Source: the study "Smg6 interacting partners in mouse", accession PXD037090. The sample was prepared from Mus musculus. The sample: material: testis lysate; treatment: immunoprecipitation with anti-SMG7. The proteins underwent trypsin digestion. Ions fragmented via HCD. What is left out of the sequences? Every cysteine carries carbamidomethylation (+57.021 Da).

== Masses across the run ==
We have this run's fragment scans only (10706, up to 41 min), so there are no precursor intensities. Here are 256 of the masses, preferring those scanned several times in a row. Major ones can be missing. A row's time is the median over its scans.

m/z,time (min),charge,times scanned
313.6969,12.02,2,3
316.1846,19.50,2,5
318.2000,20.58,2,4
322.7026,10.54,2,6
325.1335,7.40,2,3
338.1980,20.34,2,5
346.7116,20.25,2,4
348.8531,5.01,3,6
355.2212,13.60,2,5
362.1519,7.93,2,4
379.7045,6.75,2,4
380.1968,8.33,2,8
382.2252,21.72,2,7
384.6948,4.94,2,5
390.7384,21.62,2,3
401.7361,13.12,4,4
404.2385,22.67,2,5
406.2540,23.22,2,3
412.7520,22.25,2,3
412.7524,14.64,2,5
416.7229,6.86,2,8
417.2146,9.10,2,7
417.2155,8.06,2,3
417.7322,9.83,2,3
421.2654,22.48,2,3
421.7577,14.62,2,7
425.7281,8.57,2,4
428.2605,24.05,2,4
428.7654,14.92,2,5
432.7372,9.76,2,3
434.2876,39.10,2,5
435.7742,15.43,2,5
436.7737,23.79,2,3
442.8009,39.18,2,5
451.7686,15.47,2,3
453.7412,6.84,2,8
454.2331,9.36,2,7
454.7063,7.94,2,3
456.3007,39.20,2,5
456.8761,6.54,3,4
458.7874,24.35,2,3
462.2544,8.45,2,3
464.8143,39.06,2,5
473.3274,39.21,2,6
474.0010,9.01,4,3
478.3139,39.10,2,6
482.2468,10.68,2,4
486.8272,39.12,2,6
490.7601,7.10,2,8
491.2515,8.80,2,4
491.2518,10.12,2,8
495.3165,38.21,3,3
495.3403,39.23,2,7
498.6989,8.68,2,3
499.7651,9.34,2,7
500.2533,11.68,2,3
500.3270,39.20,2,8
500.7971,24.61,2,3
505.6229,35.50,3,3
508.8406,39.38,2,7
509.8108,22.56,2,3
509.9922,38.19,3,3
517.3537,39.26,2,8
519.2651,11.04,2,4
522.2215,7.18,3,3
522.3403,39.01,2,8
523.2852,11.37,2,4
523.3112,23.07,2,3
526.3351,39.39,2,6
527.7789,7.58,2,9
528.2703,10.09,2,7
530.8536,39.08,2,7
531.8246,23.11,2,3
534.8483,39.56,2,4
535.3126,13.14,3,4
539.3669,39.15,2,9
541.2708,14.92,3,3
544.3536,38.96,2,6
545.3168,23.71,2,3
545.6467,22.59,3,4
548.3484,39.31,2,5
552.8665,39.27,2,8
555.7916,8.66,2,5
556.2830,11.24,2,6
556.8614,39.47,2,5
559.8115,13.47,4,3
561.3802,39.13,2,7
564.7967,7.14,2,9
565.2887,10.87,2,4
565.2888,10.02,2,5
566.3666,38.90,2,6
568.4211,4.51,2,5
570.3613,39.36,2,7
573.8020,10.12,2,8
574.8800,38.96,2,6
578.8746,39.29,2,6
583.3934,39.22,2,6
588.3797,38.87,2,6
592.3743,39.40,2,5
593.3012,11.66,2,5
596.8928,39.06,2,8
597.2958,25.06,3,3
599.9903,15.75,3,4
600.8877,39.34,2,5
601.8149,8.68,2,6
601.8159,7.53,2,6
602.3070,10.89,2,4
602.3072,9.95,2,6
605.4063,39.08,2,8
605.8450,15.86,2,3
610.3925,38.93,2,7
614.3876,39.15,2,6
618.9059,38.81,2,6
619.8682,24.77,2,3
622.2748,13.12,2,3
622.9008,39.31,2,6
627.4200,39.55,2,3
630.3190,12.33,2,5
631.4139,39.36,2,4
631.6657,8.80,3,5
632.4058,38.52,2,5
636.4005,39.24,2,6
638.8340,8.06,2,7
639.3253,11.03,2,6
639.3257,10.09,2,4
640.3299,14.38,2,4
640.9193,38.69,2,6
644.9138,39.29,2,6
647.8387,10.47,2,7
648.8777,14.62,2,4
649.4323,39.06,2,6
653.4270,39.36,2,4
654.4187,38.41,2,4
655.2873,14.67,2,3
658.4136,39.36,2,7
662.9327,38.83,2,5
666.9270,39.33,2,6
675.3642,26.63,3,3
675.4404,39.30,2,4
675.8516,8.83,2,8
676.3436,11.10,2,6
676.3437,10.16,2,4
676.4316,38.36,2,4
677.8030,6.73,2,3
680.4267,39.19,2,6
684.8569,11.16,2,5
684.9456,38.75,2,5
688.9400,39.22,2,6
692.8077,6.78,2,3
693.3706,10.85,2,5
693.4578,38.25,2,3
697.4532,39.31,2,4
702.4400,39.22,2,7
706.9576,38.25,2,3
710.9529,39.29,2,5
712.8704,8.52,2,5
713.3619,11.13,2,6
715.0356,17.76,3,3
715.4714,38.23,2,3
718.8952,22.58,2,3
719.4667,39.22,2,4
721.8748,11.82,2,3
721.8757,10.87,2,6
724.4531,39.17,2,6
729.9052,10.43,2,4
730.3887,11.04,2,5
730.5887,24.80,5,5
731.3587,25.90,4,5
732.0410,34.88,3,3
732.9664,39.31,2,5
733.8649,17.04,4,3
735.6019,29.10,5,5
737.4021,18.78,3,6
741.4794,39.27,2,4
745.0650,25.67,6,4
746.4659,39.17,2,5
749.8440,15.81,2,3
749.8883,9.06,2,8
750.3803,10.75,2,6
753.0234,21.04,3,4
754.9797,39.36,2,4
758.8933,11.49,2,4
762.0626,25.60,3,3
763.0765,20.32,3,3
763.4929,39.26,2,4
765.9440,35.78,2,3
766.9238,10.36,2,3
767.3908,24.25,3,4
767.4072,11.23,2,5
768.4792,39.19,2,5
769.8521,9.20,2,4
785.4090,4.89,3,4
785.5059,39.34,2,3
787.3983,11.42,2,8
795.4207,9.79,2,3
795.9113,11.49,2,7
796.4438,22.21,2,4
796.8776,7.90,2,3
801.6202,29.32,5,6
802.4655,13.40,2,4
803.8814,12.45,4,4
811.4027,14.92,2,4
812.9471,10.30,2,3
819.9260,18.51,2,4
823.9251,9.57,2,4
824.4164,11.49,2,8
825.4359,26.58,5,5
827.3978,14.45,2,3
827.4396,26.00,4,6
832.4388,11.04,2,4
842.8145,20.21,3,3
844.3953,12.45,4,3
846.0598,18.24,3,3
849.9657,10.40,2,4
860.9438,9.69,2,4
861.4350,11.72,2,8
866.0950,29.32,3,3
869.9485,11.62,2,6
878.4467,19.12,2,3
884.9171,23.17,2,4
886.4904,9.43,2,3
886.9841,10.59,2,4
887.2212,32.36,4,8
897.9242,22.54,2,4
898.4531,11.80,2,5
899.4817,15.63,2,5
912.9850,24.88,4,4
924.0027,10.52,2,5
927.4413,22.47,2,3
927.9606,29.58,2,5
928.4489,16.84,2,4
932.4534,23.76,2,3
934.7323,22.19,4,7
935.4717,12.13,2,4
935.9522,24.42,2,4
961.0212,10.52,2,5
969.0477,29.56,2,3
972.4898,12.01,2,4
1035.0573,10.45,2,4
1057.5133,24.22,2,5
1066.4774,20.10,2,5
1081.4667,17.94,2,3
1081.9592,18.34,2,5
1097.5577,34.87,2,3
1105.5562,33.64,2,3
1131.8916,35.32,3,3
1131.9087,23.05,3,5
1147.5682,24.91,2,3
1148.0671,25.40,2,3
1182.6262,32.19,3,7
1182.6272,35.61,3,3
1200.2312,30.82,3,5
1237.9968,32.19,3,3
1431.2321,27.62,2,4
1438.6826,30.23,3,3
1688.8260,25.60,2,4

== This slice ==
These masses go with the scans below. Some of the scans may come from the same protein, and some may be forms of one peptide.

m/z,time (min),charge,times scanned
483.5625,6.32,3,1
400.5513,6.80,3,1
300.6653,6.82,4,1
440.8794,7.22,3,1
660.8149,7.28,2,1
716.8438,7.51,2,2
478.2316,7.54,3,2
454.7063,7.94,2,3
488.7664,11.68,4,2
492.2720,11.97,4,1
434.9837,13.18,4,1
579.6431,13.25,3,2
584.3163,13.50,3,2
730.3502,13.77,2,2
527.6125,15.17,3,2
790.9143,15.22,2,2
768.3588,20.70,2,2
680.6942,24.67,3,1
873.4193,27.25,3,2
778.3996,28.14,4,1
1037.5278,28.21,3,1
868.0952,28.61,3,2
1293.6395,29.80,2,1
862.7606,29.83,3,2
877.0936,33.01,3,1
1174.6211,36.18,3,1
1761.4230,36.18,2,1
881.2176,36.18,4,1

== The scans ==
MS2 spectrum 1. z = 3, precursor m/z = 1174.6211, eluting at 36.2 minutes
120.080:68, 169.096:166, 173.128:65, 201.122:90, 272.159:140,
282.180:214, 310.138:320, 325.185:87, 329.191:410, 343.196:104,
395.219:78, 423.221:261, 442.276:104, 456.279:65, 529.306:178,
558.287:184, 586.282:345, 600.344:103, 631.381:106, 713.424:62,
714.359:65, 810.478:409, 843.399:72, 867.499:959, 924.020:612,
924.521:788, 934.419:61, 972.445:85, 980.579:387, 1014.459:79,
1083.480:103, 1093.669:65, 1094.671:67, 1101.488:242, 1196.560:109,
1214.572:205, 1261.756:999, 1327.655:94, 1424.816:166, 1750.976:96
Best hit: SLAALEEEEELIFSNPPDLYPALLGPLASLPGR (almost certain, 99%)
Source protein: Nonsense-mediated mRNA decay factor SMG7 (Smg7, Q5RJH6)
Assigned peaks: y3 (329.191), y4 (442.276), y5 (529.306), y6 (600.344), y7 (713.424), y8 (810.478), y9 (867.499), y10 (980.579), y11 (1093.669), y13 (1261.756), y13++ (631.381), y14 (1424.816), y18++ (924.020), b2 (201.122), b3 (272.159), b4 (343.196), b5 (456.279), b7 (714.359), b8 (843.399), b9 (972.445), b10 (1101.488), b11 (1214.572), b12 (1327.655), b4-H2O (325.185), b10-H2O (1083.480), b11-H2O (1196.560), a2 (173.128), int(PA) (169.096), int(PAL) (282.180), int(PPD) (310.138), int(PPDL) (423.221), int(PPDLY) (586.282), immonium F (120.080), y18++ 13C (924.521), y11 13C (1094.671)

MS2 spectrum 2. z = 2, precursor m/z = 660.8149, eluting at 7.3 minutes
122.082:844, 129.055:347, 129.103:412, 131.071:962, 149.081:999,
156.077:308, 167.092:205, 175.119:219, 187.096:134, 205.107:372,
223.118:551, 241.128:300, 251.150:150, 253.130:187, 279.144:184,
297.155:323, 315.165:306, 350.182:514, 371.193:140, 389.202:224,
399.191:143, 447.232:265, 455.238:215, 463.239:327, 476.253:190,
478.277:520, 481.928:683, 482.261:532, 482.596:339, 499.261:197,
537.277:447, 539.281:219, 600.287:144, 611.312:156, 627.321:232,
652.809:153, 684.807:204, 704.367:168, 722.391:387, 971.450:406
Best hit: QQRGQGAMNPPH (highly likely, 90%)
Source protein: Nonsense-mediated mRNA decay factor SMG7 (Smg7, Q5RJH6)
Assigned peaks: y1 (156.077), y2 (253.130), y3 (350.182), b9 (971.450)

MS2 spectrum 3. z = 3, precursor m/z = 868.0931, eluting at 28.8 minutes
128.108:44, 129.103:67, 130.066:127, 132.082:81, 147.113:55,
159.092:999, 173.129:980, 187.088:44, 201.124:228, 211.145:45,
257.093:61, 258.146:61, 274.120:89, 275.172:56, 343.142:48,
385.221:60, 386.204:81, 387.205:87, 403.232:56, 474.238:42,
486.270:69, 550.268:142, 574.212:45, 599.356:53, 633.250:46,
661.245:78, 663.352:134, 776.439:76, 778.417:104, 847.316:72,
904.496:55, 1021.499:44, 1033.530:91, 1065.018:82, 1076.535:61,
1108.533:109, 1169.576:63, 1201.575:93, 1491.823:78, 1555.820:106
Best hit: SIWSSSMMHPGPSALEQLLM(ox)QQK (almost certain, 99%)
Source protein: Nonsense-mediated mRNA decay factor SMG7 (Smg7, Q5RJH6)
Assigned peaks: y1 (147.113), y2 (275.172), y3 (403.232), y4 (550.268), y5 (663.352), y6 (776.439), y7 (904.496), y8 (1033.530), y14 (1555.820), y14++ (778.417), y18++ (1021.499), y19++ (1065.018), y20++ (1108.533), y21++ (1201.575), b2 (201.124), b3 (387.205), b4 (474.238), y1-H2O (129.103), y2-NH3 (258.146), y3-H2O (385.221), y3-NH3 (386.204), y4-CH4SO (486.270), y5-CH4SO (599.356), y14-CH4SO (1491.823), y20-CH4SO++ (1076.535), y21-CH4SO++ (1169.576), a2 (173.129), int(WS) (274.120), immonium W (159.092)

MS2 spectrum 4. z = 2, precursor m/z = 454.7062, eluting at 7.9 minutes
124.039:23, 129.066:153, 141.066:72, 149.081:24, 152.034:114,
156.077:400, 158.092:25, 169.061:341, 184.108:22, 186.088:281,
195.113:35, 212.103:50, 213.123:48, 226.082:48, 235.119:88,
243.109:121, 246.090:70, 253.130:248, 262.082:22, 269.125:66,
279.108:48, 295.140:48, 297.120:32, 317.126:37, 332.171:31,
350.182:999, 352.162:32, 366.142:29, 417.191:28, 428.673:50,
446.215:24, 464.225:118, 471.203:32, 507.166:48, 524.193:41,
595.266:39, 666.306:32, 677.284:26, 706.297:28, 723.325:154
Relative to scan 2, this peptide measures about 412.22 Da lighter. Shared peaks include scan 2's y1, y2 and y3.
Best hit: GQGAMNPPH (almost certain, 99%)
Source protein: Nonsense-mediated mRNA decay factor SMG7 (Smg7, Q5RJH6)
Assigned peaks: y1 (156.077), y2 (253.130), y3 (350.182), y4 (464.225), y5 (595.266), y6 (666.306), y7 (723.325), b2 (186.088), b3 (243.109), y2-H2O (235.119), y3-H2O (332.171), y4-H2O (446.215), y7-NH3 (706.297), b2-NH3 (169.061), b3-NH3 (226.082), b4-NH3 (297.120), a2 (158.092), int(GA) (129.066), int(NP-CO) (184.108), int(PP) (195.113), int(NP) (212.103), int(MN) (246.090), int(AMN) (317.126)

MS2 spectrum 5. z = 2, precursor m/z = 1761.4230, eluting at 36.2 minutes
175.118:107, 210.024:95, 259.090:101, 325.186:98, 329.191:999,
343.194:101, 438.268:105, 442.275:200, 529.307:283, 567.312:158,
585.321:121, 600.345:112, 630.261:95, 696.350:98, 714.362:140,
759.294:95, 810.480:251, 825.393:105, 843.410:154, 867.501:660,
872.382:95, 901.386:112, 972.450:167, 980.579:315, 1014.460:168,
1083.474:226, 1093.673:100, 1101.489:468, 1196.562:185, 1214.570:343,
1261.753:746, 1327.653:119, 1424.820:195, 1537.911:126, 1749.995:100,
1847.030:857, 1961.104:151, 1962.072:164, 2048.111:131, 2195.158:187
The same neutral mass as scan 1, in a different charge state and at about the same time. Recurring here: that scan's y5, y6, y8, y9, y10, y11, y13 and y14.
Best hit: SLAALEEEEELIFSNPPDLYPALLGPLASLPGR (almost certain, 99%)
Source protein: Nonsense-mediated mRNA decay factor SMG7 (Smg7, Q5RJH6)
Assigned peaks: y1 (175.118), y3 (329.191), y4 (442.275), y5 (529.307), y6 (600.345), y8 (810.480), y9 (867.501), y10 (980.579), y11 (1093.673), y13 (1261.753), y14 (1424.820), y15 (1537.911), y17 (1749.995), y18 (1847.030), y20 (2048.111), y21 (2195.158), b4 (343.194), b6 (585.321), b7 (714.362), b8 (843.410), b9 (972.450), b10 (1101.489), b11 (1214.570), b12 (1327.653), b4-H2O (325.186), b5-H2O (438.268), b6-H2O (567.312), b7-H2O (696.350), b8-H2O (825.393), b10-H2O (1083.474), b11-H2O (1196.562), int(EE) (259.090)

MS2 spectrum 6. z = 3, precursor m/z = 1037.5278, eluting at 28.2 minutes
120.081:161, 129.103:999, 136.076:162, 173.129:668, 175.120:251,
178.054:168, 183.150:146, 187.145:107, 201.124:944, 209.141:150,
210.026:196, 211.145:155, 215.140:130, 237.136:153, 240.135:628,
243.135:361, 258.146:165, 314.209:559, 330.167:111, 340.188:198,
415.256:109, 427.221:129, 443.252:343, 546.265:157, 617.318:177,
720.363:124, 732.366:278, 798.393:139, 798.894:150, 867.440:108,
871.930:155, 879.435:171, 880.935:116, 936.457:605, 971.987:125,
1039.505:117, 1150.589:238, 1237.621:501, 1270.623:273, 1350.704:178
Best hit: SLLEKPSELMSHSSSFLSLTGFSVNQER (highly likely, 90%)
Source protein: Nonsense-mediated mRNA decay factor SMG7 (Smg7, Q5RJH6)
Assigned peaks: y1 (175.120), y4 (546.265), y6 (732.366), y7 (879.435), y8 (936.457), y10 (1150.589), y11 (1237.621), y12 (1350.704), y23++ (1270.623), b2 (201.124), b3 (314.209), b4 (443.252), b13++ (720.363), b16++ (880.935), b15-H2O++ (798.393), b16-H2O++ (871.930), b18-H2O++ (971.987), a2 (173.129), a4 (415.256), int(LT-CO) (187.145), int(LT) (215.140), int(EK-H2O) (240.135), int(LE) (243.135), int(EK) (258.146), int(SEL) (330.167), int(PSEL) (427.221), immonium F (120.081), b15-H2O++ 13C (798.894)

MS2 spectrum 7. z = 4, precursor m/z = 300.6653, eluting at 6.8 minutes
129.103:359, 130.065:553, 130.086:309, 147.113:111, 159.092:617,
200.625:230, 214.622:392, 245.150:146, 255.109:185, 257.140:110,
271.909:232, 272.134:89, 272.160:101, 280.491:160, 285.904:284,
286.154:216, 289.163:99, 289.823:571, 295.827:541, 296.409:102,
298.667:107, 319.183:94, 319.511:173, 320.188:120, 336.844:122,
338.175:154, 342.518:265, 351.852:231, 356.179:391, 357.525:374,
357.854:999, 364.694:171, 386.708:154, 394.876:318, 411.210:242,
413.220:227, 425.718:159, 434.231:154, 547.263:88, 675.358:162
Best hit: DRRPADRWK (almost certain, 99%)
Source protein: Nonsense-mediated mRNA decay factor SMG7 (Smg7, Q5RJH6)
Assigned peaks: y1 (147.113), y3++ (245.150), y5 (675.358), y6++ (386.708), y8++++ (271.909), b2 (272.134), b3++ (214.622), b5++ (298.667), b6++ (356.179), b7++ (434.231), b7+++ (289.823), b8+++ (351.852), y1-H2O (129.103), y1-NH3 (130.086), b2-NH3 (255.109), b3-NH3 (411.210), b7-NH3++ (425.718), p-NH3++++ (296.409), immonium W (159.092), y8++++ 13C (272.160)

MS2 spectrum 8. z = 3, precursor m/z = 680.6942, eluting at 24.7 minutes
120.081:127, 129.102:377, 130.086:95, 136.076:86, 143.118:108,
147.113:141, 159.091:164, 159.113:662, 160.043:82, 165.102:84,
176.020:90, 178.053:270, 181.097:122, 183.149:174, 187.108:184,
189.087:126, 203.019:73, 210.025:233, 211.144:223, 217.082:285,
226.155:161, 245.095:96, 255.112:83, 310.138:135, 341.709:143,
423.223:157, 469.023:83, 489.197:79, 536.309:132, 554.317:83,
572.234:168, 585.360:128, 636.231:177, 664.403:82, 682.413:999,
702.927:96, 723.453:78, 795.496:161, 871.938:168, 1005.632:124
Best hit: M(ox)PFEDPKSSPLLPPDLLK (highly likely, 90%)
Source protein: Nonsense-mediated mRNA decay factor SMG7 (Smg7, Q5RJH6)
Assigned peaks: y1 (147.113), y5 (585.360), y6 (682.413), y6++ (341.709), y7 (795.496), y9 (1005.632), y13++ (702.927), b2 (245.095), b5 (636.231), y1-H2O (129.102), y1-NH3 (130.086), y6-H2O (664.403), b2-CH4SO (181.097), b5-CH4SO (572.234), int(PPD) (310.138), int(LPPD) (423.223), int(PFED) (489.197), int(PPDLL) (536.309), immonium F (120.081)

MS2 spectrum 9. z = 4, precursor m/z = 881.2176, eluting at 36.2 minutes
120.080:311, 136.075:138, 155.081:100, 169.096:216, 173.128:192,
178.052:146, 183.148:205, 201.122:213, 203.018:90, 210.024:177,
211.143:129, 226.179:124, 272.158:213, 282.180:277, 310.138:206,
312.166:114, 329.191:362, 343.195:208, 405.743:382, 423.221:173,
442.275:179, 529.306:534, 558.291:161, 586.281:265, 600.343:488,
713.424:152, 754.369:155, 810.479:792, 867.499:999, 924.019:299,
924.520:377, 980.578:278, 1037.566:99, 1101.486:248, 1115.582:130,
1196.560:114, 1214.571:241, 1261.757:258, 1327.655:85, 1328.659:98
The same neutral mass as scan 1, in a different charge state and at about the same time. Recurring here: scan 1's y5, y6, y7, y8, y9, y10, y13 and y18++.
Best hit: SLAALEEEEELIFSNPPDLYPALLGPLASLPGR (almost certain, 99%)
Source protein: Nonsense-mediated mRNA decay factor SMG7 (Smg7, Q5RJH6)
Assigned peaks: y3 (329.191), y4 (442.275), y5 (529.306), y6 (600.343), y7 (713.424), y8 (810.479), y8++ (405.743), y9 (867.499), y10 (980.578), y13 (1261.757), y18++ (924.019), b2 (201.122), b3 (272.158), b4 (343.195), b10 (1101.486), b11 (1214.571), b12 (1327.655), y3-NH3 (312.166), b11-H2O (1196.560), a2 (173.128), int(GP) (155.081), int(PA) (169.096), int(PL-CO) (183.148), int(PL) (211.143), int(PAL) (282.180), int(PPD) (310.138), int(PPDL) (423.221), int(PPDLY) (586.281), immonium F (120.080), immonium Y (136.075), y18++ 13C (924.520), b12 13C (1328.659)

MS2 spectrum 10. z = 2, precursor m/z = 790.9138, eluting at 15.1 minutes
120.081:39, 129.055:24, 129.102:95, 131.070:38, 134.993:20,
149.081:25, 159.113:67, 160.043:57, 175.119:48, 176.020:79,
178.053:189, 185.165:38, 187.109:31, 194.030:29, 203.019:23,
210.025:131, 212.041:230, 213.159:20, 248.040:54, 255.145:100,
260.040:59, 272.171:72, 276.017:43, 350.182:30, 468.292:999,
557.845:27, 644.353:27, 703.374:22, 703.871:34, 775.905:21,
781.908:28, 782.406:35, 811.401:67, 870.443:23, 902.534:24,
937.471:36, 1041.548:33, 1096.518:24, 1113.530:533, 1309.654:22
Best hit: SPGVFRPEQDPVPR (highly likely, 90%)
Source protein: Nonsense-mediated mRNA decay factor SMG7 (Smg7, Q5RJH6)
Assigned peaks: y1 (175.119), y2 (272.171), y4 (468.292), y8 (937.471), b6 (644.353), b8 (870.443), b10 (1113.530), b12 (1309.654), y2-NH3 (255.145), p-H2O++ (781.908), p-NH3++ (782.406), immonium F (120.081)

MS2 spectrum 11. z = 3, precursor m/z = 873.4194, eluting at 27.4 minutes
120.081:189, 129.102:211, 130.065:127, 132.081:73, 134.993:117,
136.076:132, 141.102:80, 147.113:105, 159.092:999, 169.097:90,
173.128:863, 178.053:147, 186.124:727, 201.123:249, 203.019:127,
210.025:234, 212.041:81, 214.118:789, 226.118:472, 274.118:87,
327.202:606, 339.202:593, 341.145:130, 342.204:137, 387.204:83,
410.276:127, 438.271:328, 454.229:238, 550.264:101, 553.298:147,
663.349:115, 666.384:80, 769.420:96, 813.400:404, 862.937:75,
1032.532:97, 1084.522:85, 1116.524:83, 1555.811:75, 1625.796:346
Best hit: SIWSSSM(ox)MHPGPSALEQLLM(ox)QQK (about even, 45%) / SIWSSSMM(ox)HPGPSALEQLLM(ox)QQK (about even, 45%)
The site of the modification is ambiguous.
Source protein: Nonsense-mediated mRNA decay factor SMG7 (Smg7, Q5RJH6)
Assigned peaks under the best match: y1 (147.113), y4 (550.264), y5 (663.349), y14 (1555.811), y20++ (1116.524), b2 (201.123), b3 (387.204), y1-H2O (129.102), y20-CH4SO++ (1084.522), a2 (173.128), immonium W (159.092)

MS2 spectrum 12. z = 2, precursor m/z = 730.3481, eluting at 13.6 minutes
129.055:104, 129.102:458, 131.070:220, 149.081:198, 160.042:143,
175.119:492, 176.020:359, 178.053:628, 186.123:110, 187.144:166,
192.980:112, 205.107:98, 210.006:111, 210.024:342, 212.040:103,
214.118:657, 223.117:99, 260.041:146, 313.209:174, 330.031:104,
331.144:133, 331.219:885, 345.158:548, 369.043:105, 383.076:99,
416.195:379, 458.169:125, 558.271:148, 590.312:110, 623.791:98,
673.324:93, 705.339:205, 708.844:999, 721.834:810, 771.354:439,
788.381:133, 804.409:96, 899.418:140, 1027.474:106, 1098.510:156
Best hit: (carb)-AVMAQQPNMDRR (highly likely, 90%)
Source protein: Nonsense-mediated mRNA decay factor SMG7 (Smg7, Q5RJH6)
Assigned peaks: y1 (175.119), y2 (331.219), y6 (788.381), y9++ (558.271), y10++ (623.791), y11++ (673.324), b2 (214.118), b3 (345.158), b4 (416.195), y2-H2O (313.209), y6-NH3 (771.354), y7-NH3 (899.418), y8-NH3 (1027.474), y9-NH3 (1098.510), a2 (186.123), p-NH3++ (721.834), int(MAQ) (331.144), int(PNMD) (458.169)

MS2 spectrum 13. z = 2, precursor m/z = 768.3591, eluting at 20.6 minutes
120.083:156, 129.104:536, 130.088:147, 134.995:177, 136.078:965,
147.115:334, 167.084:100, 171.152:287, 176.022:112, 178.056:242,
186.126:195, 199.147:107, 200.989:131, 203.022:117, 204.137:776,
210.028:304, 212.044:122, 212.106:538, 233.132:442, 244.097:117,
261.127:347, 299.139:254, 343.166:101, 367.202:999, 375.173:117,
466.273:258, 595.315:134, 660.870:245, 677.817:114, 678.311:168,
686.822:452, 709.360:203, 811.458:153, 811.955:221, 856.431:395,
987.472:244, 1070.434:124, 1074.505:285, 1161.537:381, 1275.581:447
Best hit: YPNSSMFNEVYGK (highly likely, 90%)
Source protein: Nonsense-mediated mRNA decay factor SMG7 (Smg7, Q5RJH6)
Assigned peaks: y1 (147.115), y2 (204.137), y3 (367.202), y4 (466.273), y5 (595.315), y6 (709.360), y7 (856.431), y8 (987.472), y9 (1074.505), y10 (1161.537), y11 (1275.581), y12++ (686.822), b2 (261.127), b3 (375.173), b9 (1070.434), y1-H2O (129.104), y1-NH3 (130.088), y2-H2O (186.126), y12-H2O++ (677.817), y12-NH3++ (678.311), a2 (233.132), int(PN) (212.106), int(NE) (244.097), int(PNS) (299.139), int(NEV) (343.166), immonium F (120.083), immonium Y (136.078)

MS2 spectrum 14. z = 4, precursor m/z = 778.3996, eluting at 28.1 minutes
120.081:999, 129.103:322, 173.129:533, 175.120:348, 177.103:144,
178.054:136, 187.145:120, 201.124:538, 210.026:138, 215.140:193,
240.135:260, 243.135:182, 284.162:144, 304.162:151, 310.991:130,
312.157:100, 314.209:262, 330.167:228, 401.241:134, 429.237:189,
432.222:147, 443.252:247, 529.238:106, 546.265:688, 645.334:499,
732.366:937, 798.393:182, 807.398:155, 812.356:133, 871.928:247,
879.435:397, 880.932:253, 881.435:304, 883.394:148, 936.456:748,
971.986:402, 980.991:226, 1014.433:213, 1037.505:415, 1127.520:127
Same neutral mass as scan 6, at another charge and at about the same time. The peaks in common include scan 6's b3, b4, b16++, y1, y4, y6, y7 and y8.
Best hit: SLLEKPSELMSHSSSFLSLTGFSVNQER (almost certain, 99%)
Source protein: Nonsense-mediated mRNA decay factor SMG7 (Smg7, Q5RJH6)
Assigned peaks: y1 (175.120), y2 (304.162), y3 (432.222), y4 (546.265), y5 (645.334), y6 (732.366), y7 (879.435), y8 (936.456), y9 (1037.505), b2 (201.124), b3 (314.209), b4 (443.252), b15++ (807.398), b16++ (880.932), b18++ (980.991), y4-NH3 (529.238), b15-H2O++ (798.393), b16-H2O++ (871.928), b18-H2O++ (971.986), a2 (173.129), int(LT-CO) (187.145), int(LT) (215.140), int(LE) (243.135), int(SEL-H2O) (312.157), int(SEL) (330.167), immonium F (120.081), b16++ 13C (881.435)

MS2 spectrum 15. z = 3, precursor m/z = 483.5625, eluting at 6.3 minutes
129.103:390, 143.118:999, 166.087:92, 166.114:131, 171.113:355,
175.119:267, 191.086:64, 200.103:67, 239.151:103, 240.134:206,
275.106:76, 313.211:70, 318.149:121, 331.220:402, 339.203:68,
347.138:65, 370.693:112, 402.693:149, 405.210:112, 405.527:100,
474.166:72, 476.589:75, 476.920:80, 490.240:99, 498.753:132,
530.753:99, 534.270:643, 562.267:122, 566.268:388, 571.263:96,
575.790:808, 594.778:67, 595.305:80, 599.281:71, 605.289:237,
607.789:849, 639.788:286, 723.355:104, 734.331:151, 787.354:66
Best hit: AVM(ox)AQQPNM(ox)DRR (almost certain, 99%)
Source protein: Nonsense-mediated mRNA decay factor SMG7 (Smg7, Q5RJH6)
Assigned peaks: y1 (175.119), y2 (331.220), y2++ (166.114), y6++ (402.693), y8++ (530.753), y9++ (566.268), y10++ (639.788), b2 (171.113), b3 (318.149), y2-H2O (313.211), y6-NH3 (787.354), y6-CH4SO++ (370.693), y8-CH4SO++ (498.753), y9-CH4SO++ (534.270), y10-CH4SO++ (607.789), a2 (143.118), int(M(ox)AQ) (347.138), int(PNM(ox)D) (474.166)

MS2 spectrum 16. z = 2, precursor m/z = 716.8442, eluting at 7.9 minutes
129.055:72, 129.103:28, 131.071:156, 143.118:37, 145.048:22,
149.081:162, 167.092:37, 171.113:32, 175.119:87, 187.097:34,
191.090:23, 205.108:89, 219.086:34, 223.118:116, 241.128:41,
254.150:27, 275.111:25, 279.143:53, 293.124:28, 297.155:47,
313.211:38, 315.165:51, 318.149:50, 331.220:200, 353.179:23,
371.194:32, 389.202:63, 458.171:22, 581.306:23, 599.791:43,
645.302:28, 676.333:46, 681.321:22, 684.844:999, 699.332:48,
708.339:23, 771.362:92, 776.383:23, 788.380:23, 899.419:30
Relative to scan 15, this peptide measures about 15.99 Da lighter. The peaks in common include that scan's b2, b3, y1 and y2.
Best hit: AVM(ox)AQQPNMDRR (almost certain, 99%)
Source protein: Nonsense-mediated mRNA decay factor SMG7 (Smg7, Q5RJH6)
Assigned peaks: y1 (175.119), y2 (331.220), y6 (788.380), y11++ (681.321), b2 (171.113), b3 (318.149), b6 (645.302), y2-H2O (313.211), y6-NH3 (771.362), y7-NH3 (899.419), b3-CH4SO (254.150), b6-CH4SO (581.306), a2 (143.118), p-CH4SO++ (684.844), int(PNMD) (458.171)

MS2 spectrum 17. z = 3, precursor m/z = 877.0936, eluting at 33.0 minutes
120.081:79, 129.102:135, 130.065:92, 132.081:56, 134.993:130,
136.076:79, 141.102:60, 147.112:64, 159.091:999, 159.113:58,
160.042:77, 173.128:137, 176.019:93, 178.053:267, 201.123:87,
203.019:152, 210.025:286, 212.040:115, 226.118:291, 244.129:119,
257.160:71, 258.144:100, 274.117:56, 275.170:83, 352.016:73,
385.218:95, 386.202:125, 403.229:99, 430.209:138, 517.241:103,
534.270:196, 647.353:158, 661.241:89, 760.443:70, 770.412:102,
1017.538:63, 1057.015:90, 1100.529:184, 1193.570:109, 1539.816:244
Against scan 3, the neutral mass is about 27.00 Da heavier. Recurring here: that scan's y1, y2 and y3.
Best hit: (carb)-SIWSSSMMHPGPSALEQLLMQQK (highly likely, 90%)
Source protein: Nonsense-mediated mRNA decay factor SMG7 (Smg7, Q5RJH6)
Assigned peaks: y1 (147.112), y2 (275.170), y3 (403.229), y4 (534.270), y5 (647.353), y6 (760.443), y8 (1017.538), y14 (1539.816), y14++ (770.412), y19++ (1057.015), y20++ (1100.529), y21++ (1193.570), b2 (244.129), b3 (430.209), b4 (517.241), y1-H2O (129.102), y2-H2O (257.160), y2-NH3 (258.144), y3-H2O (385.218), y3-NH3 (386.202), b2-H2O (226.118), int(WS) (274.117), immonium W (159.091)

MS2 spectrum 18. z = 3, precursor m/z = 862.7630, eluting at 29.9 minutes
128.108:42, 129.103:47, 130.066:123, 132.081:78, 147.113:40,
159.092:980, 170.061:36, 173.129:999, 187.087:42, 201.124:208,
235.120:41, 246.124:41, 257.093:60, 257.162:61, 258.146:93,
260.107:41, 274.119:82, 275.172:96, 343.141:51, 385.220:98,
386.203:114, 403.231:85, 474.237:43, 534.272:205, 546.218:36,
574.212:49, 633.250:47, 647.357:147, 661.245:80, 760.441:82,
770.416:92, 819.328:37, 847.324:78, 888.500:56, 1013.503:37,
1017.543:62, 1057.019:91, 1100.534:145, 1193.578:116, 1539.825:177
Relative to scan 3, this peptide measures about 15.99 Da lighter. Recurring here: that scan's b2, b4, y1, y2 and y3. Moved by the same mass: scan 3's y4 to 534.272, y5 to 647.357, y6 to 760.441, y7 to 888.500, y8 to 1017.543.
Best hit: SIWSSSMMHPGPSALEQLLMQQK (almost certain, 99%)
Source protein: Nonsense-mediated mRNA decay factor SMG7 (Smg7, Q5RJH6)
Assigned peaks: y1 (147.113), y2 (275.172), y3 (403.231), y4 (534.272), y5 (647.357), y6 (760.441), y7 (888.500), y8 (1017.543), y14 (1539.825), y14++ (770.416), y18++ (1013.503), y19++ (1057.019), y20++ (1100.534), y21++ (1193.578), b2 (201.124), b4 (474.237), y1-H2O (129.103), y2-H2O (257.162), y2-NH3 (258.146), y3-H2O (385.220), y3-NH3 (386.203), a2 (173.129), int(HP) (235.120), int(WS-CO) (246.124), int(MQ) (260.107), int(WS) (274.119), immonium W (159.092)

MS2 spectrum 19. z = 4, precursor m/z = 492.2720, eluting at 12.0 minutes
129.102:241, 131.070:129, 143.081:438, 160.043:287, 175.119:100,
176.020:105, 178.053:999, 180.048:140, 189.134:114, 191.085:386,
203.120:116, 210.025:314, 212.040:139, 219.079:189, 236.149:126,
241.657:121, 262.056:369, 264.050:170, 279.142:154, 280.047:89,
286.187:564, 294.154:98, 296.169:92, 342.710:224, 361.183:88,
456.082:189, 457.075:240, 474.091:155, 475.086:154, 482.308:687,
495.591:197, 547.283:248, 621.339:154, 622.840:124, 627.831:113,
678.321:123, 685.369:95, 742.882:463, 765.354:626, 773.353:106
Best hit: SKRSPGVFRPEQDPVPR(me) (about even, 40%)
Source protein: Nonsense-mediated mRNA decay factor SMG7 (Smg7, Q5RJH6), if the peptide is right
Assigned peaks: y1 (189.134), y2 (286.187), y4 (482.308), y4++ (241.657), y10++ (627.831), b11++ (621.339), b12++ (685.369), b13++ (742.882), b13+++ (495.591)

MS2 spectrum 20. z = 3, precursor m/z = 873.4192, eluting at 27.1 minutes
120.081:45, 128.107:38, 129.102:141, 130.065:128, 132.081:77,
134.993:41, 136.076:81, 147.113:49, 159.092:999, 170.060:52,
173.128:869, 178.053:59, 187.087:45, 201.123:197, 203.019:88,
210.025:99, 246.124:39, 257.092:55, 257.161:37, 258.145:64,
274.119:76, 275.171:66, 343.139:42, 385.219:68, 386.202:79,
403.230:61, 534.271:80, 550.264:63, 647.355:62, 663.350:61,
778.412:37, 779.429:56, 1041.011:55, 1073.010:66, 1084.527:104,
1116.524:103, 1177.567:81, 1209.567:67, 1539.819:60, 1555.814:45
Relative to scan 3, the neutral mass is about 15.98 Da heavier. Recurring here: scan 3's b2, y1, y2 and y3. Moved by the same mass, divided by the ion's charge: that scan's y19++ to 1073.010, y20++ to 1116.524, y21++ to 1209.567.
Best hit: SIWSSSM(ox)M(ox)HPGPSALEQLLMQQK (about even, 50%) / SIWSSSM(ox)MHPGPSALEQLLM(ox)QQK (less likely, 15%) / SIWSSSMM(ox)HPGPSALEQLLM(ox)QQK (less likely, 15%)
The site of the modification is ambiguous.
Source protein: Nonsense-mediated mRNA decay factor SMG7 (Smg7, Q5RJH6)
Assigned peaks under the best match: y1 (147.113), y2 (275.171), y3 (403.230), y4 (534.271), y5 (647.355), y14 (1539.819), y19++ (1073.010), y20++ (1116.524), y21++ (1209.567), b2 (201.123), y1-H2O (129.102), y2-H2O (257.161), y2-NH3 (258.145), y3-H2O (385.219), y3-NH3 (386.202), y19-CH4SO++ (1041.011), y20-CH4SO++ (1084.527), y21-CH4SO++ (1177.567), a2 (173.128), int(WS-CO) (246.124), int(WS) (274.119), immonium W (159.092)

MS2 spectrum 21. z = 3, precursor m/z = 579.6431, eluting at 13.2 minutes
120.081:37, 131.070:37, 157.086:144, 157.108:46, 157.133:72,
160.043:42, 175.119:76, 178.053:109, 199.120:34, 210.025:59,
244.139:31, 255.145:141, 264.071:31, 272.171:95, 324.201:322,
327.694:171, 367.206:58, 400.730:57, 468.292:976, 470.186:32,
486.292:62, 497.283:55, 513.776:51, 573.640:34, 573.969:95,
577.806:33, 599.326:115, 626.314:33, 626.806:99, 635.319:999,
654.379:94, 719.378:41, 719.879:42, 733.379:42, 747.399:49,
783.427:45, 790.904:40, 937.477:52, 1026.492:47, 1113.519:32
Against scan 10, this peptide measures about 156.09 Da heavier. The peaks in common include that scan's y1, y2, y4 and y8.
Best hit: RSPGVFRPEQDPVPR (almost certain, 99%)
Source protein: Nonsense-mediated mRNA decay factor SMG7 (Smg7, Q5RJH6)
Assigned peaks: y1 (175.119), y2 (272.171), y4 (468.292), y8 (937.477), y13++ (747.399), y14++ (790.904), b2 (244.139), b5 (497.283), b7++ (400.730), b9++ (513.776), b10++ (577.806), b11++ (635.319), b13++ (733.379), y1-H2O (157.108), y2-NH3 (255.145), b7-NH3 (783.427), b11-H2O++ (626.314), b11-NH3++ (626.806), p-H2O+++ (573.640), p-NH3+++ (573.969), int(PEQD) (470.186), immonium F (120.081)

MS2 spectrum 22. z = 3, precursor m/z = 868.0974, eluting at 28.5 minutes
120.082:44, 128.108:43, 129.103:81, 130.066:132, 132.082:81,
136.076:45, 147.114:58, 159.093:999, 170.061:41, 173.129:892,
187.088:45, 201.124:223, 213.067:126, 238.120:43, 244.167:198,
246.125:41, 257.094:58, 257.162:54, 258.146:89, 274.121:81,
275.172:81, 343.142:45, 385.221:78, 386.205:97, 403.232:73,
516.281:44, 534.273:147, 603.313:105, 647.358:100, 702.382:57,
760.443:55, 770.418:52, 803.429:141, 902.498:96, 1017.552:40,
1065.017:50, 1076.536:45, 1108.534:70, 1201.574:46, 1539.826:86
Best hit: SIWSSSM(ox)MHPGPSALEQLLMQQK (about even, 50%) / SIWSSSMM(ox)HPGPSALEQLLMQQK (about even, 40%)
The site of the modification is ambiguous.
Source protein: Nonsense-mediated mRNA decay factor SMG7 (Smg7, Q5RJH6)
Assigned peaks under the best match: y1 (147.114), y2 (275.172), y3 (403.232), y4 (534.273), y5 (647.358), y6 (760.443), y8 (1017.552), y14 (1539.826), y14++ (770.418), y19++ (1065.017), y20++ (1108.534), y21++ (1201.574), b2 (201.124), y1-H2O (129.103), y2-H2O (257.162), y2-NH3 (258.146), y3-H2O (385.221), y3-NH3 (386.205), y20-CH4SO++ (1076.536), a2 (173.129), int(WS-CO) (246.125), int(WS) (274.121), immonium W (159.093)

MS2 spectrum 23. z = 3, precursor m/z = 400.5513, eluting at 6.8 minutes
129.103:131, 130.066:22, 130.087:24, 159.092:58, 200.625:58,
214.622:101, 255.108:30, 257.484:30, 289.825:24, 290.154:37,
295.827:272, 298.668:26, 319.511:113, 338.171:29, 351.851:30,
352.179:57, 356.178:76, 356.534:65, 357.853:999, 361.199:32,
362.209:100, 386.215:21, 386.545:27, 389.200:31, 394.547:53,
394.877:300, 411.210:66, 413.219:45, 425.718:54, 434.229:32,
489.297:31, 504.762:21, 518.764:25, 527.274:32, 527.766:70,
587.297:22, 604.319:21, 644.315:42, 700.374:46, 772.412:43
The same neutral mass as scan 7, in a different charge state and at about the same time. Shared peaks include scan 7's b3++, b5++, b6++ and b7++.
Best hit: DRRPADRWK (almost certain, 99%)
Source protein: Nonsense-mediated mRNA decay factor SMG7 (Smg7, Q5RJH6)
Assigned peaks: y3 (489.297), y4 (604.319), y6 (772.412), y8+++ (362.209), b3++ (214.622), b5++ (298.668), b6++ (356.178), b7++ (434.229), b8++ (527.274), y1-H2O (129.103), y1-NH3 (130.087), y4-NH3 (587.297), b2-NH3 (255.108), b3-NH3 (411.210), b5-NH3++ (290.154), b7-NH3++ (425.718), b8-NH3++ (518.764), p-H2O+++ (394.547), p-NH3+++ (394.877), immonium W (159.092)

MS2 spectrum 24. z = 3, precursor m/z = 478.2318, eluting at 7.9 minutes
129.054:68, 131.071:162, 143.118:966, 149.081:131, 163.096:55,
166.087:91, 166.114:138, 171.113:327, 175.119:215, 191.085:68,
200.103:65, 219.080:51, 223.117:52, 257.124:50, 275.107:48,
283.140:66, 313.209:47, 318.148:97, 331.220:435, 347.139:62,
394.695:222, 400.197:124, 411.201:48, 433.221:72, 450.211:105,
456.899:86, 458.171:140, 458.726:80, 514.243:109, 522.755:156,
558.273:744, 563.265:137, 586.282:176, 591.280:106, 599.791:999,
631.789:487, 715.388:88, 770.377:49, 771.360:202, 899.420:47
The same neutral mass as scan 16, at another charge and at about the same time. Recurring here: scan 16's b2, b3, y1 and y2.
Best hit: AVM(ox)AQQPNMDRR (almost certain, 99%)
Source protein: Nonsense-mediated mRNA decay factor SMG7 (Smg7, Q5RJH6)
Assigned peaks: y1 (175.119), y2 (331.220), y2++ (166.114), y6++ (394.695), y7++ (458.726), y8++ (522.755), y9++ (558.273), y10++ (631.789), b2 (171.113), b3 (318.148), y2-H2O (313.209), y6-H2O (770.377), y6-NH3 (771.360), y7-NH3 (899.420), y7-NH3++ (450.211), y8-NH3++ (514.243), y10-CH4SO++ (599.791), a2 (143.118), p-CH4SO+++ (456.899), int(M(ox)A-CO) (191.085), int(AQ) (200.103), int(M(ox)A) (219.080), int(QQ) (257.124), int(M(ox)AQ) (347.139), int(PNMD) (458.171)

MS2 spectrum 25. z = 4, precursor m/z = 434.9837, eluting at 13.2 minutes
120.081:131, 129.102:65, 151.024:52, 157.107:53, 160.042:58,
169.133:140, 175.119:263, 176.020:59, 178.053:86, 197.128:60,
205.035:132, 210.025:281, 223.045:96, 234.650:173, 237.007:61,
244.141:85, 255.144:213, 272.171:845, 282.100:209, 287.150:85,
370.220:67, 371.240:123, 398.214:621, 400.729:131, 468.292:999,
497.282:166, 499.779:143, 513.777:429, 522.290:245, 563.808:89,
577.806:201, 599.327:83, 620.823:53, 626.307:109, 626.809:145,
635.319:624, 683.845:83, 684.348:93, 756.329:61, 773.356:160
The same neutral mass as scan 21, at another charge and at about the same time. Recurring here: that scan's b5, b7++, b9++, b10++, b11++, y1, y2 and y4.
Best hit: RSPGVFRPEQDPVPR (almost certain, 99%)
Source protein: Nonsense-mediated mRNA decay factor SMG7 (Smg7, Q5RJH6)
Assigned peaks: y1 (175.119), y2 (272.171), y3 (371.240), y4 (468.292), y4++ (234.650), y10++ (620.823), b2 (244.141), b4 (398.214), b5 (497.282), b7++ (400.729), b9++ (513.777), b10++ (577.806), b11++ (635.319), b12++ (683.845), y1-H2O (157.107), y2-NH3 (255.144), b11-NH3++ (626.809), a4 (370.220), int(PV-CO) (169.133), int(PV) (197.128), immonium F (120.081), b12++ 13C (684.348)

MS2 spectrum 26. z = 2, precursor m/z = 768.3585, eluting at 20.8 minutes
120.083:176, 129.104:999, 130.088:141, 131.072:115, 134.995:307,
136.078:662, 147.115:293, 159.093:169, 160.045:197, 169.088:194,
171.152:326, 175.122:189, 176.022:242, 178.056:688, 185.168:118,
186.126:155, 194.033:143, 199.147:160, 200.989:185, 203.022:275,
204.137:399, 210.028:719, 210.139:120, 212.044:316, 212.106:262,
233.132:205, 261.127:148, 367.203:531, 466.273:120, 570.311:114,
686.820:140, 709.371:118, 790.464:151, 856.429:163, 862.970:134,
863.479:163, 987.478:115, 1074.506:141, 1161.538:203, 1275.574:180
The same precursor as scan 13 and at about the same time. Recurring here: scan 13's y3, y4, y7, y8, y9, y10, y11 and y12++.
Best hit: YPNSSMFNEVYGK (highly likely, 90%)
Source protein: Nonsense-mediated mRNA decay factor SMG7 (Smg7, Q5RJH6)
Assigned peaks: y1 (147.115), y2 (204.137), y3 (367.203), y4 (466.273), y7 (856.429), y8 (987.478), y9 (1074.506), y10 (1161.538), y11 (1275.574), y12++ (686.820), b2 (261.127), y1-H2O (129.104), y1-NH3 (130.088), y2-H2O (186.126), a2 (233.132), immonium F (120.083), immonium Y (136.078)

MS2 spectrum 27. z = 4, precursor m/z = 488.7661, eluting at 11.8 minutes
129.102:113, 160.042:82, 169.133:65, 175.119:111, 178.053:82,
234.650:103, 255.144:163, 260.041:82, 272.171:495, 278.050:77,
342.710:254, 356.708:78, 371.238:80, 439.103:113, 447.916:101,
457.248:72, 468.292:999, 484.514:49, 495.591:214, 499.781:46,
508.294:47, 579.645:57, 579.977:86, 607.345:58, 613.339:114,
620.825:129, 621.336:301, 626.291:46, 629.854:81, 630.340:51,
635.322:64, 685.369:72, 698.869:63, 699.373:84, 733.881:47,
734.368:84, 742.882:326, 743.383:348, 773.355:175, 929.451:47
Compared with scan 21, this peptide measures about 215.13 Da heavier. The peaks in common include that scan's y1, y2 and y4. Shifted by that mass, divided by the ion's charge: that scan's b7++ to 508.294 (b9++ here), b9++ to 621.336 (b11++ here), b10++ to 685.369 (b12++ here), b11++ to 742.882 (b13++ here).
Best hit: SKRSPGVFRPEQDPVPR (almost certain, 99%)
Source protein: Nonsense-mediated mRNA decay factor SMG7 (Smg7, Q5RJH6)
Assigned peaks: y1 (175.119), y2 (272.171), y3 (371.238), y4 (468.292), y4++ (234.650), y10++ (620.825), y12++ (698.869), y15+++ (579.645), b6 (613.339), b7++ (356.708), b9++ (508.294), b11++ (621.336), b12++ (685.369), b12+++ (457.248), b13++ (742.882), b13+++ (495.591), y2-NH3 (255.144), b9-NH3++ (499.781), b13-H2O++ (733.881), b13-NH3++ (734.368), p-NH3++++ (484.514), y15+++ 13C (579.977), y12++ 13C (699.373), b13++ 13C (743.383)

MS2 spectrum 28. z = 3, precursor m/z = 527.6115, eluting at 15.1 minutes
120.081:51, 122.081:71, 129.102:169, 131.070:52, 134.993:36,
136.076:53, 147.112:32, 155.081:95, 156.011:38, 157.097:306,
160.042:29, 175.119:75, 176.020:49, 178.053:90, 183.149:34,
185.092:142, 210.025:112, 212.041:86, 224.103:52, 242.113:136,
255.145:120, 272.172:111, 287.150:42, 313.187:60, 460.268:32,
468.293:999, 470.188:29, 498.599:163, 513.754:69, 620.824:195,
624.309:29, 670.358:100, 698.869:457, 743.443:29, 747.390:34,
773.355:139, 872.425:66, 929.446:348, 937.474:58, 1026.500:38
Same neutral mass as scan 10, at another charge and at about the same time. The peaks in common include scan 10's y1, y2, y4 and y8.
Best hit: SPGVFRPEQDPVPR (almost certain, 99%)
Source protein: Nonsense-mediated mRNA decay factor SMG7 (Smg7, Q5RJH6)
Assigned peaks: y1 (175.119), y2 (272.172), y4 (468.293), y8 (937.474), y10++ (620.824), y11++ (670.358), y12++ (698.869), y13++ (747.390), y13+++ (498.599), b2 (185.092), b3 (242.113), y2-NH3 (255.145), b3-H2O (224.103), a2 (157.097), int(PG) (155.081), int(GVFR) (460.268), int(PEQD) (470.188), immonium F (120.081)

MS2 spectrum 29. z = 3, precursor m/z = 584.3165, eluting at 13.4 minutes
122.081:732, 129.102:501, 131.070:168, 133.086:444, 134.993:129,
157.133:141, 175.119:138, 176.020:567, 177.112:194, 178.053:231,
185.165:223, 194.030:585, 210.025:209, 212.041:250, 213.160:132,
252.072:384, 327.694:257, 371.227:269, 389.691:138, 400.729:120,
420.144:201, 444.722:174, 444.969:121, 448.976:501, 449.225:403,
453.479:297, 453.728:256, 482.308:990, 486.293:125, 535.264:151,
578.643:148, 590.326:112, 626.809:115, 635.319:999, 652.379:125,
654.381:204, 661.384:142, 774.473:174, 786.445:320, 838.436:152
Best hit: no peptide assigned

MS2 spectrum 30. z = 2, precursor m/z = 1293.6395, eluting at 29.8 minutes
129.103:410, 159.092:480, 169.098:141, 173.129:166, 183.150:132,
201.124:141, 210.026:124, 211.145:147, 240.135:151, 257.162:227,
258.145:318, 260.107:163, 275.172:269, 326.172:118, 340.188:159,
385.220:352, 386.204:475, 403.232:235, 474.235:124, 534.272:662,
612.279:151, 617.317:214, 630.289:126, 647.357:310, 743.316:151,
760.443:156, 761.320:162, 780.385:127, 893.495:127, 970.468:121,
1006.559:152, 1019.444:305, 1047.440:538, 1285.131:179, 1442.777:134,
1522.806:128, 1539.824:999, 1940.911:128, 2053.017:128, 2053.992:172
Same neutral mass as scan 18, at another charge and at about the same time. Recurring here: that scan's b2, b4, y2, y3, y4, y5, y6 and y14.
Best hit: SIWSSSMMHPGPSALEQLLMQQK (highly likely, 90%)
Source protein: Nonsense-mediated mRNA decay factor SMG7 (Smg7, Q5RJH6)
Assigned peaks: y2 (275.172), y3 (403.232), y4 (534.272), y5 (647.357), y6 (760.443), y13 (1442.777), y14 (1539.824), b2 (201.124), b4 (474.235), b9 (1047.440), b18++ (970.468), y1-H2O (129.103), y2-H2O (257.162), y2-NH3 (258.145), y3-H2O (385.220), y3-NH3 (386.204), y14-NH3 (1522.806), b6-H2O (630.289), a2 (173.129), a9 (1019.444), p-NH3++ (1285.131), int(MQ) (260.107), immonium W (159.092)

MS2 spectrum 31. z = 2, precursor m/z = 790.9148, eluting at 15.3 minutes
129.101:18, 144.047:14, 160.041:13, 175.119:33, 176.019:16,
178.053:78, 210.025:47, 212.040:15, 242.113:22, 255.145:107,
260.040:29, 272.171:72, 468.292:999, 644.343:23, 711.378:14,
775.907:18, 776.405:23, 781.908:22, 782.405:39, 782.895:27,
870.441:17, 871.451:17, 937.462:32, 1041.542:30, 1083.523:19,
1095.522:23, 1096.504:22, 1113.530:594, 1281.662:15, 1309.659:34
Same precursor as scan 10 and at about the same time. Shared peaks include that scan's b6, b8, b10, b12, y1, y2, y4 and y8.
Best hit: SPGVFRPEQDPVPR (highly likely, 90%)
Source protein: Nonsense-mediated mRNA decay factor SMG7 (Smg7, Q5RJH6)
Assigned peaks: y1 (175.119), y2 (272.171), y4 (468.292), y6 (711.378), y8 (937.462), b3 (242.113), b6 (644.343), b8 (870.441), b10 (1113.530), b12 (1309.659), y2-NH3 (255.145), b10-H2O (1095.522), b10-NH3 (1096.504), a12 (1281.662), p-H2O++ (781.908), p-NH3++ (782.405), b8 13C (871.451)

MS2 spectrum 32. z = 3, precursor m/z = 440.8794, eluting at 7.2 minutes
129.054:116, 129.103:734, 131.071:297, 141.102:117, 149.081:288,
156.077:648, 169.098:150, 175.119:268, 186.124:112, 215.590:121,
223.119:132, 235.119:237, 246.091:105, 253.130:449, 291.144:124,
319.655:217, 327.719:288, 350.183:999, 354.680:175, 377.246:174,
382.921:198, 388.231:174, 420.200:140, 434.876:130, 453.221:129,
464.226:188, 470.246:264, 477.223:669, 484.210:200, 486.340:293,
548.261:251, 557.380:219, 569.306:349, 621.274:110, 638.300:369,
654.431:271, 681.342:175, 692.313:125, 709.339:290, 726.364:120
The same neutral mass as scan 2, at another charge and at about the same time. Recurring here: that scan's y1, y2 and y3.
Best hit: QQRGQGAMNPPH (almost certain, 99%)
Source protein: Nonsense-mediated mRNA decay factor SMG7 (Smg7, Q5RJH6)
Assigned peaks: y1 (156.077), y2 (253.130), y3 (350.183), y4 (464.226), b4 (470.246), b7 (726.364), y2-H2O (235.119), b4-NH3 (453.221), b5-NH3++ (291.144), b6-NH3 (638.300), b6-NH3++ (319.655), b7-NH3 (709.339), b7-H2O++ (354.680), b8-H2O++ (420.200), b9-H2O++ (477.223), p-H2O+++ (434.876), int(MN) (246.091)

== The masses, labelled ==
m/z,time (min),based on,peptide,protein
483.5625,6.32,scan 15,AVM(ox)AQQPNM(ox)DRR,Smg7
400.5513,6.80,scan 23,DRRPADRWK,Smg7
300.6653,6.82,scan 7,DRRPADRWK,Smg7
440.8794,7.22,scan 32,QQRGQGAMNPPH,Smg7
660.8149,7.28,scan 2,QQRGQGAMNPPH,Smg7
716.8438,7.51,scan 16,AVM(ox)AQQPNMDRR,Smg7
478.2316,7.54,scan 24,AVM(ox)AQQPNMDRR,Smg7
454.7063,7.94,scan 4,GQGAMNPPH,Smg7
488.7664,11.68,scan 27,SKRSPGVFRPEQDPVPR,Smg7
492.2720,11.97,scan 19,SKRSPGVFRPEQDPVPR(me) (only a guess),"Smg7, if the peptide is right"
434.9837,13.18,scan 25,RSPGVFRPEQDPVPR,Smg7
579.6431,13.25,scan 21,RSPGVFRPEQDPVPR,Smg7
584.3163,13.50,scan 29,unknown,-
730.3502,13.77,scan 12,(carb)-AVMAQQPNMDRR,Smg7
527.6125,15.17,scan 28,SPGVFRPEQDPVPR,Smg7
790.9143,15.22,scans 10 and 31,SPGVFRPEQDPVPR,Smg7
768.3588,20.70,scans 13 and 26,YPNSSMFNEVYGK,Smg7
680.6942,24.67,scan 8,M(ox)PFEDPKSSPLLPPDLLK,Smg7
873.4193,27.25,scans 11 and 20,SIWSSSM(ox)M(ox)HPGPSALEQLLMQQK (site uncertain),Smg7
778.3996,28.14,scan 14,SLLEKPSELMSHSSSFLSLTGFSVNQER,Smg7
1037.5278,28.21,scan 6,SLLEKPSELMSHSSSFLSLTGFSVNQER,Smg7
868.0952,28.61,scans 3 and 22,SIWSSSMMHPGPSALEQLLM(ox)QQK,Smg7
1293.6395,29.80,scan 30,SIWSSSMMHPGPSALEQLLMQQK,Smg7
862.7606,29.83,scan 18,SIWSSSMMHPGPSALEQLLMQQK,Smg7
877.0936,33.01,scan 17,(carb)-SIWSSSMMHPGPSALEQLLMQQK,Smg7
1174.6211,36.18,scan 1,SLAALEEEEELIFSNPPDLYPALLGPLASLPGR,Smg7
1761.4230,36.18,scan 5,SLAALEEEEELIFSNPPDLYPALLGPLASLPGR,Smg7
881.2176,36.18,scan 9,SLAALEEEEELIFSNPPDLYPALLGPLASLPGR,Smg7

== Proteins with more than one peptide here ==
- Scans 1, 2, 3, 4, 5, 6, 7, 8, 9, 10, 11, 12, 13, 14, 15, 16, 17, 18, 20, 21, 22, 23, 24, 25, 26, 27, 28, 30, 31 and 32: 12 peptides of Nonsense-mediated mRNA decay factor SMG7 (Smg7, Q5RJH6). These scans cover residues 833-912, 917-957, 1040-1048, 1102-1124 and 1127-1138 of its 1138 residues. Scan 19 may belong here too.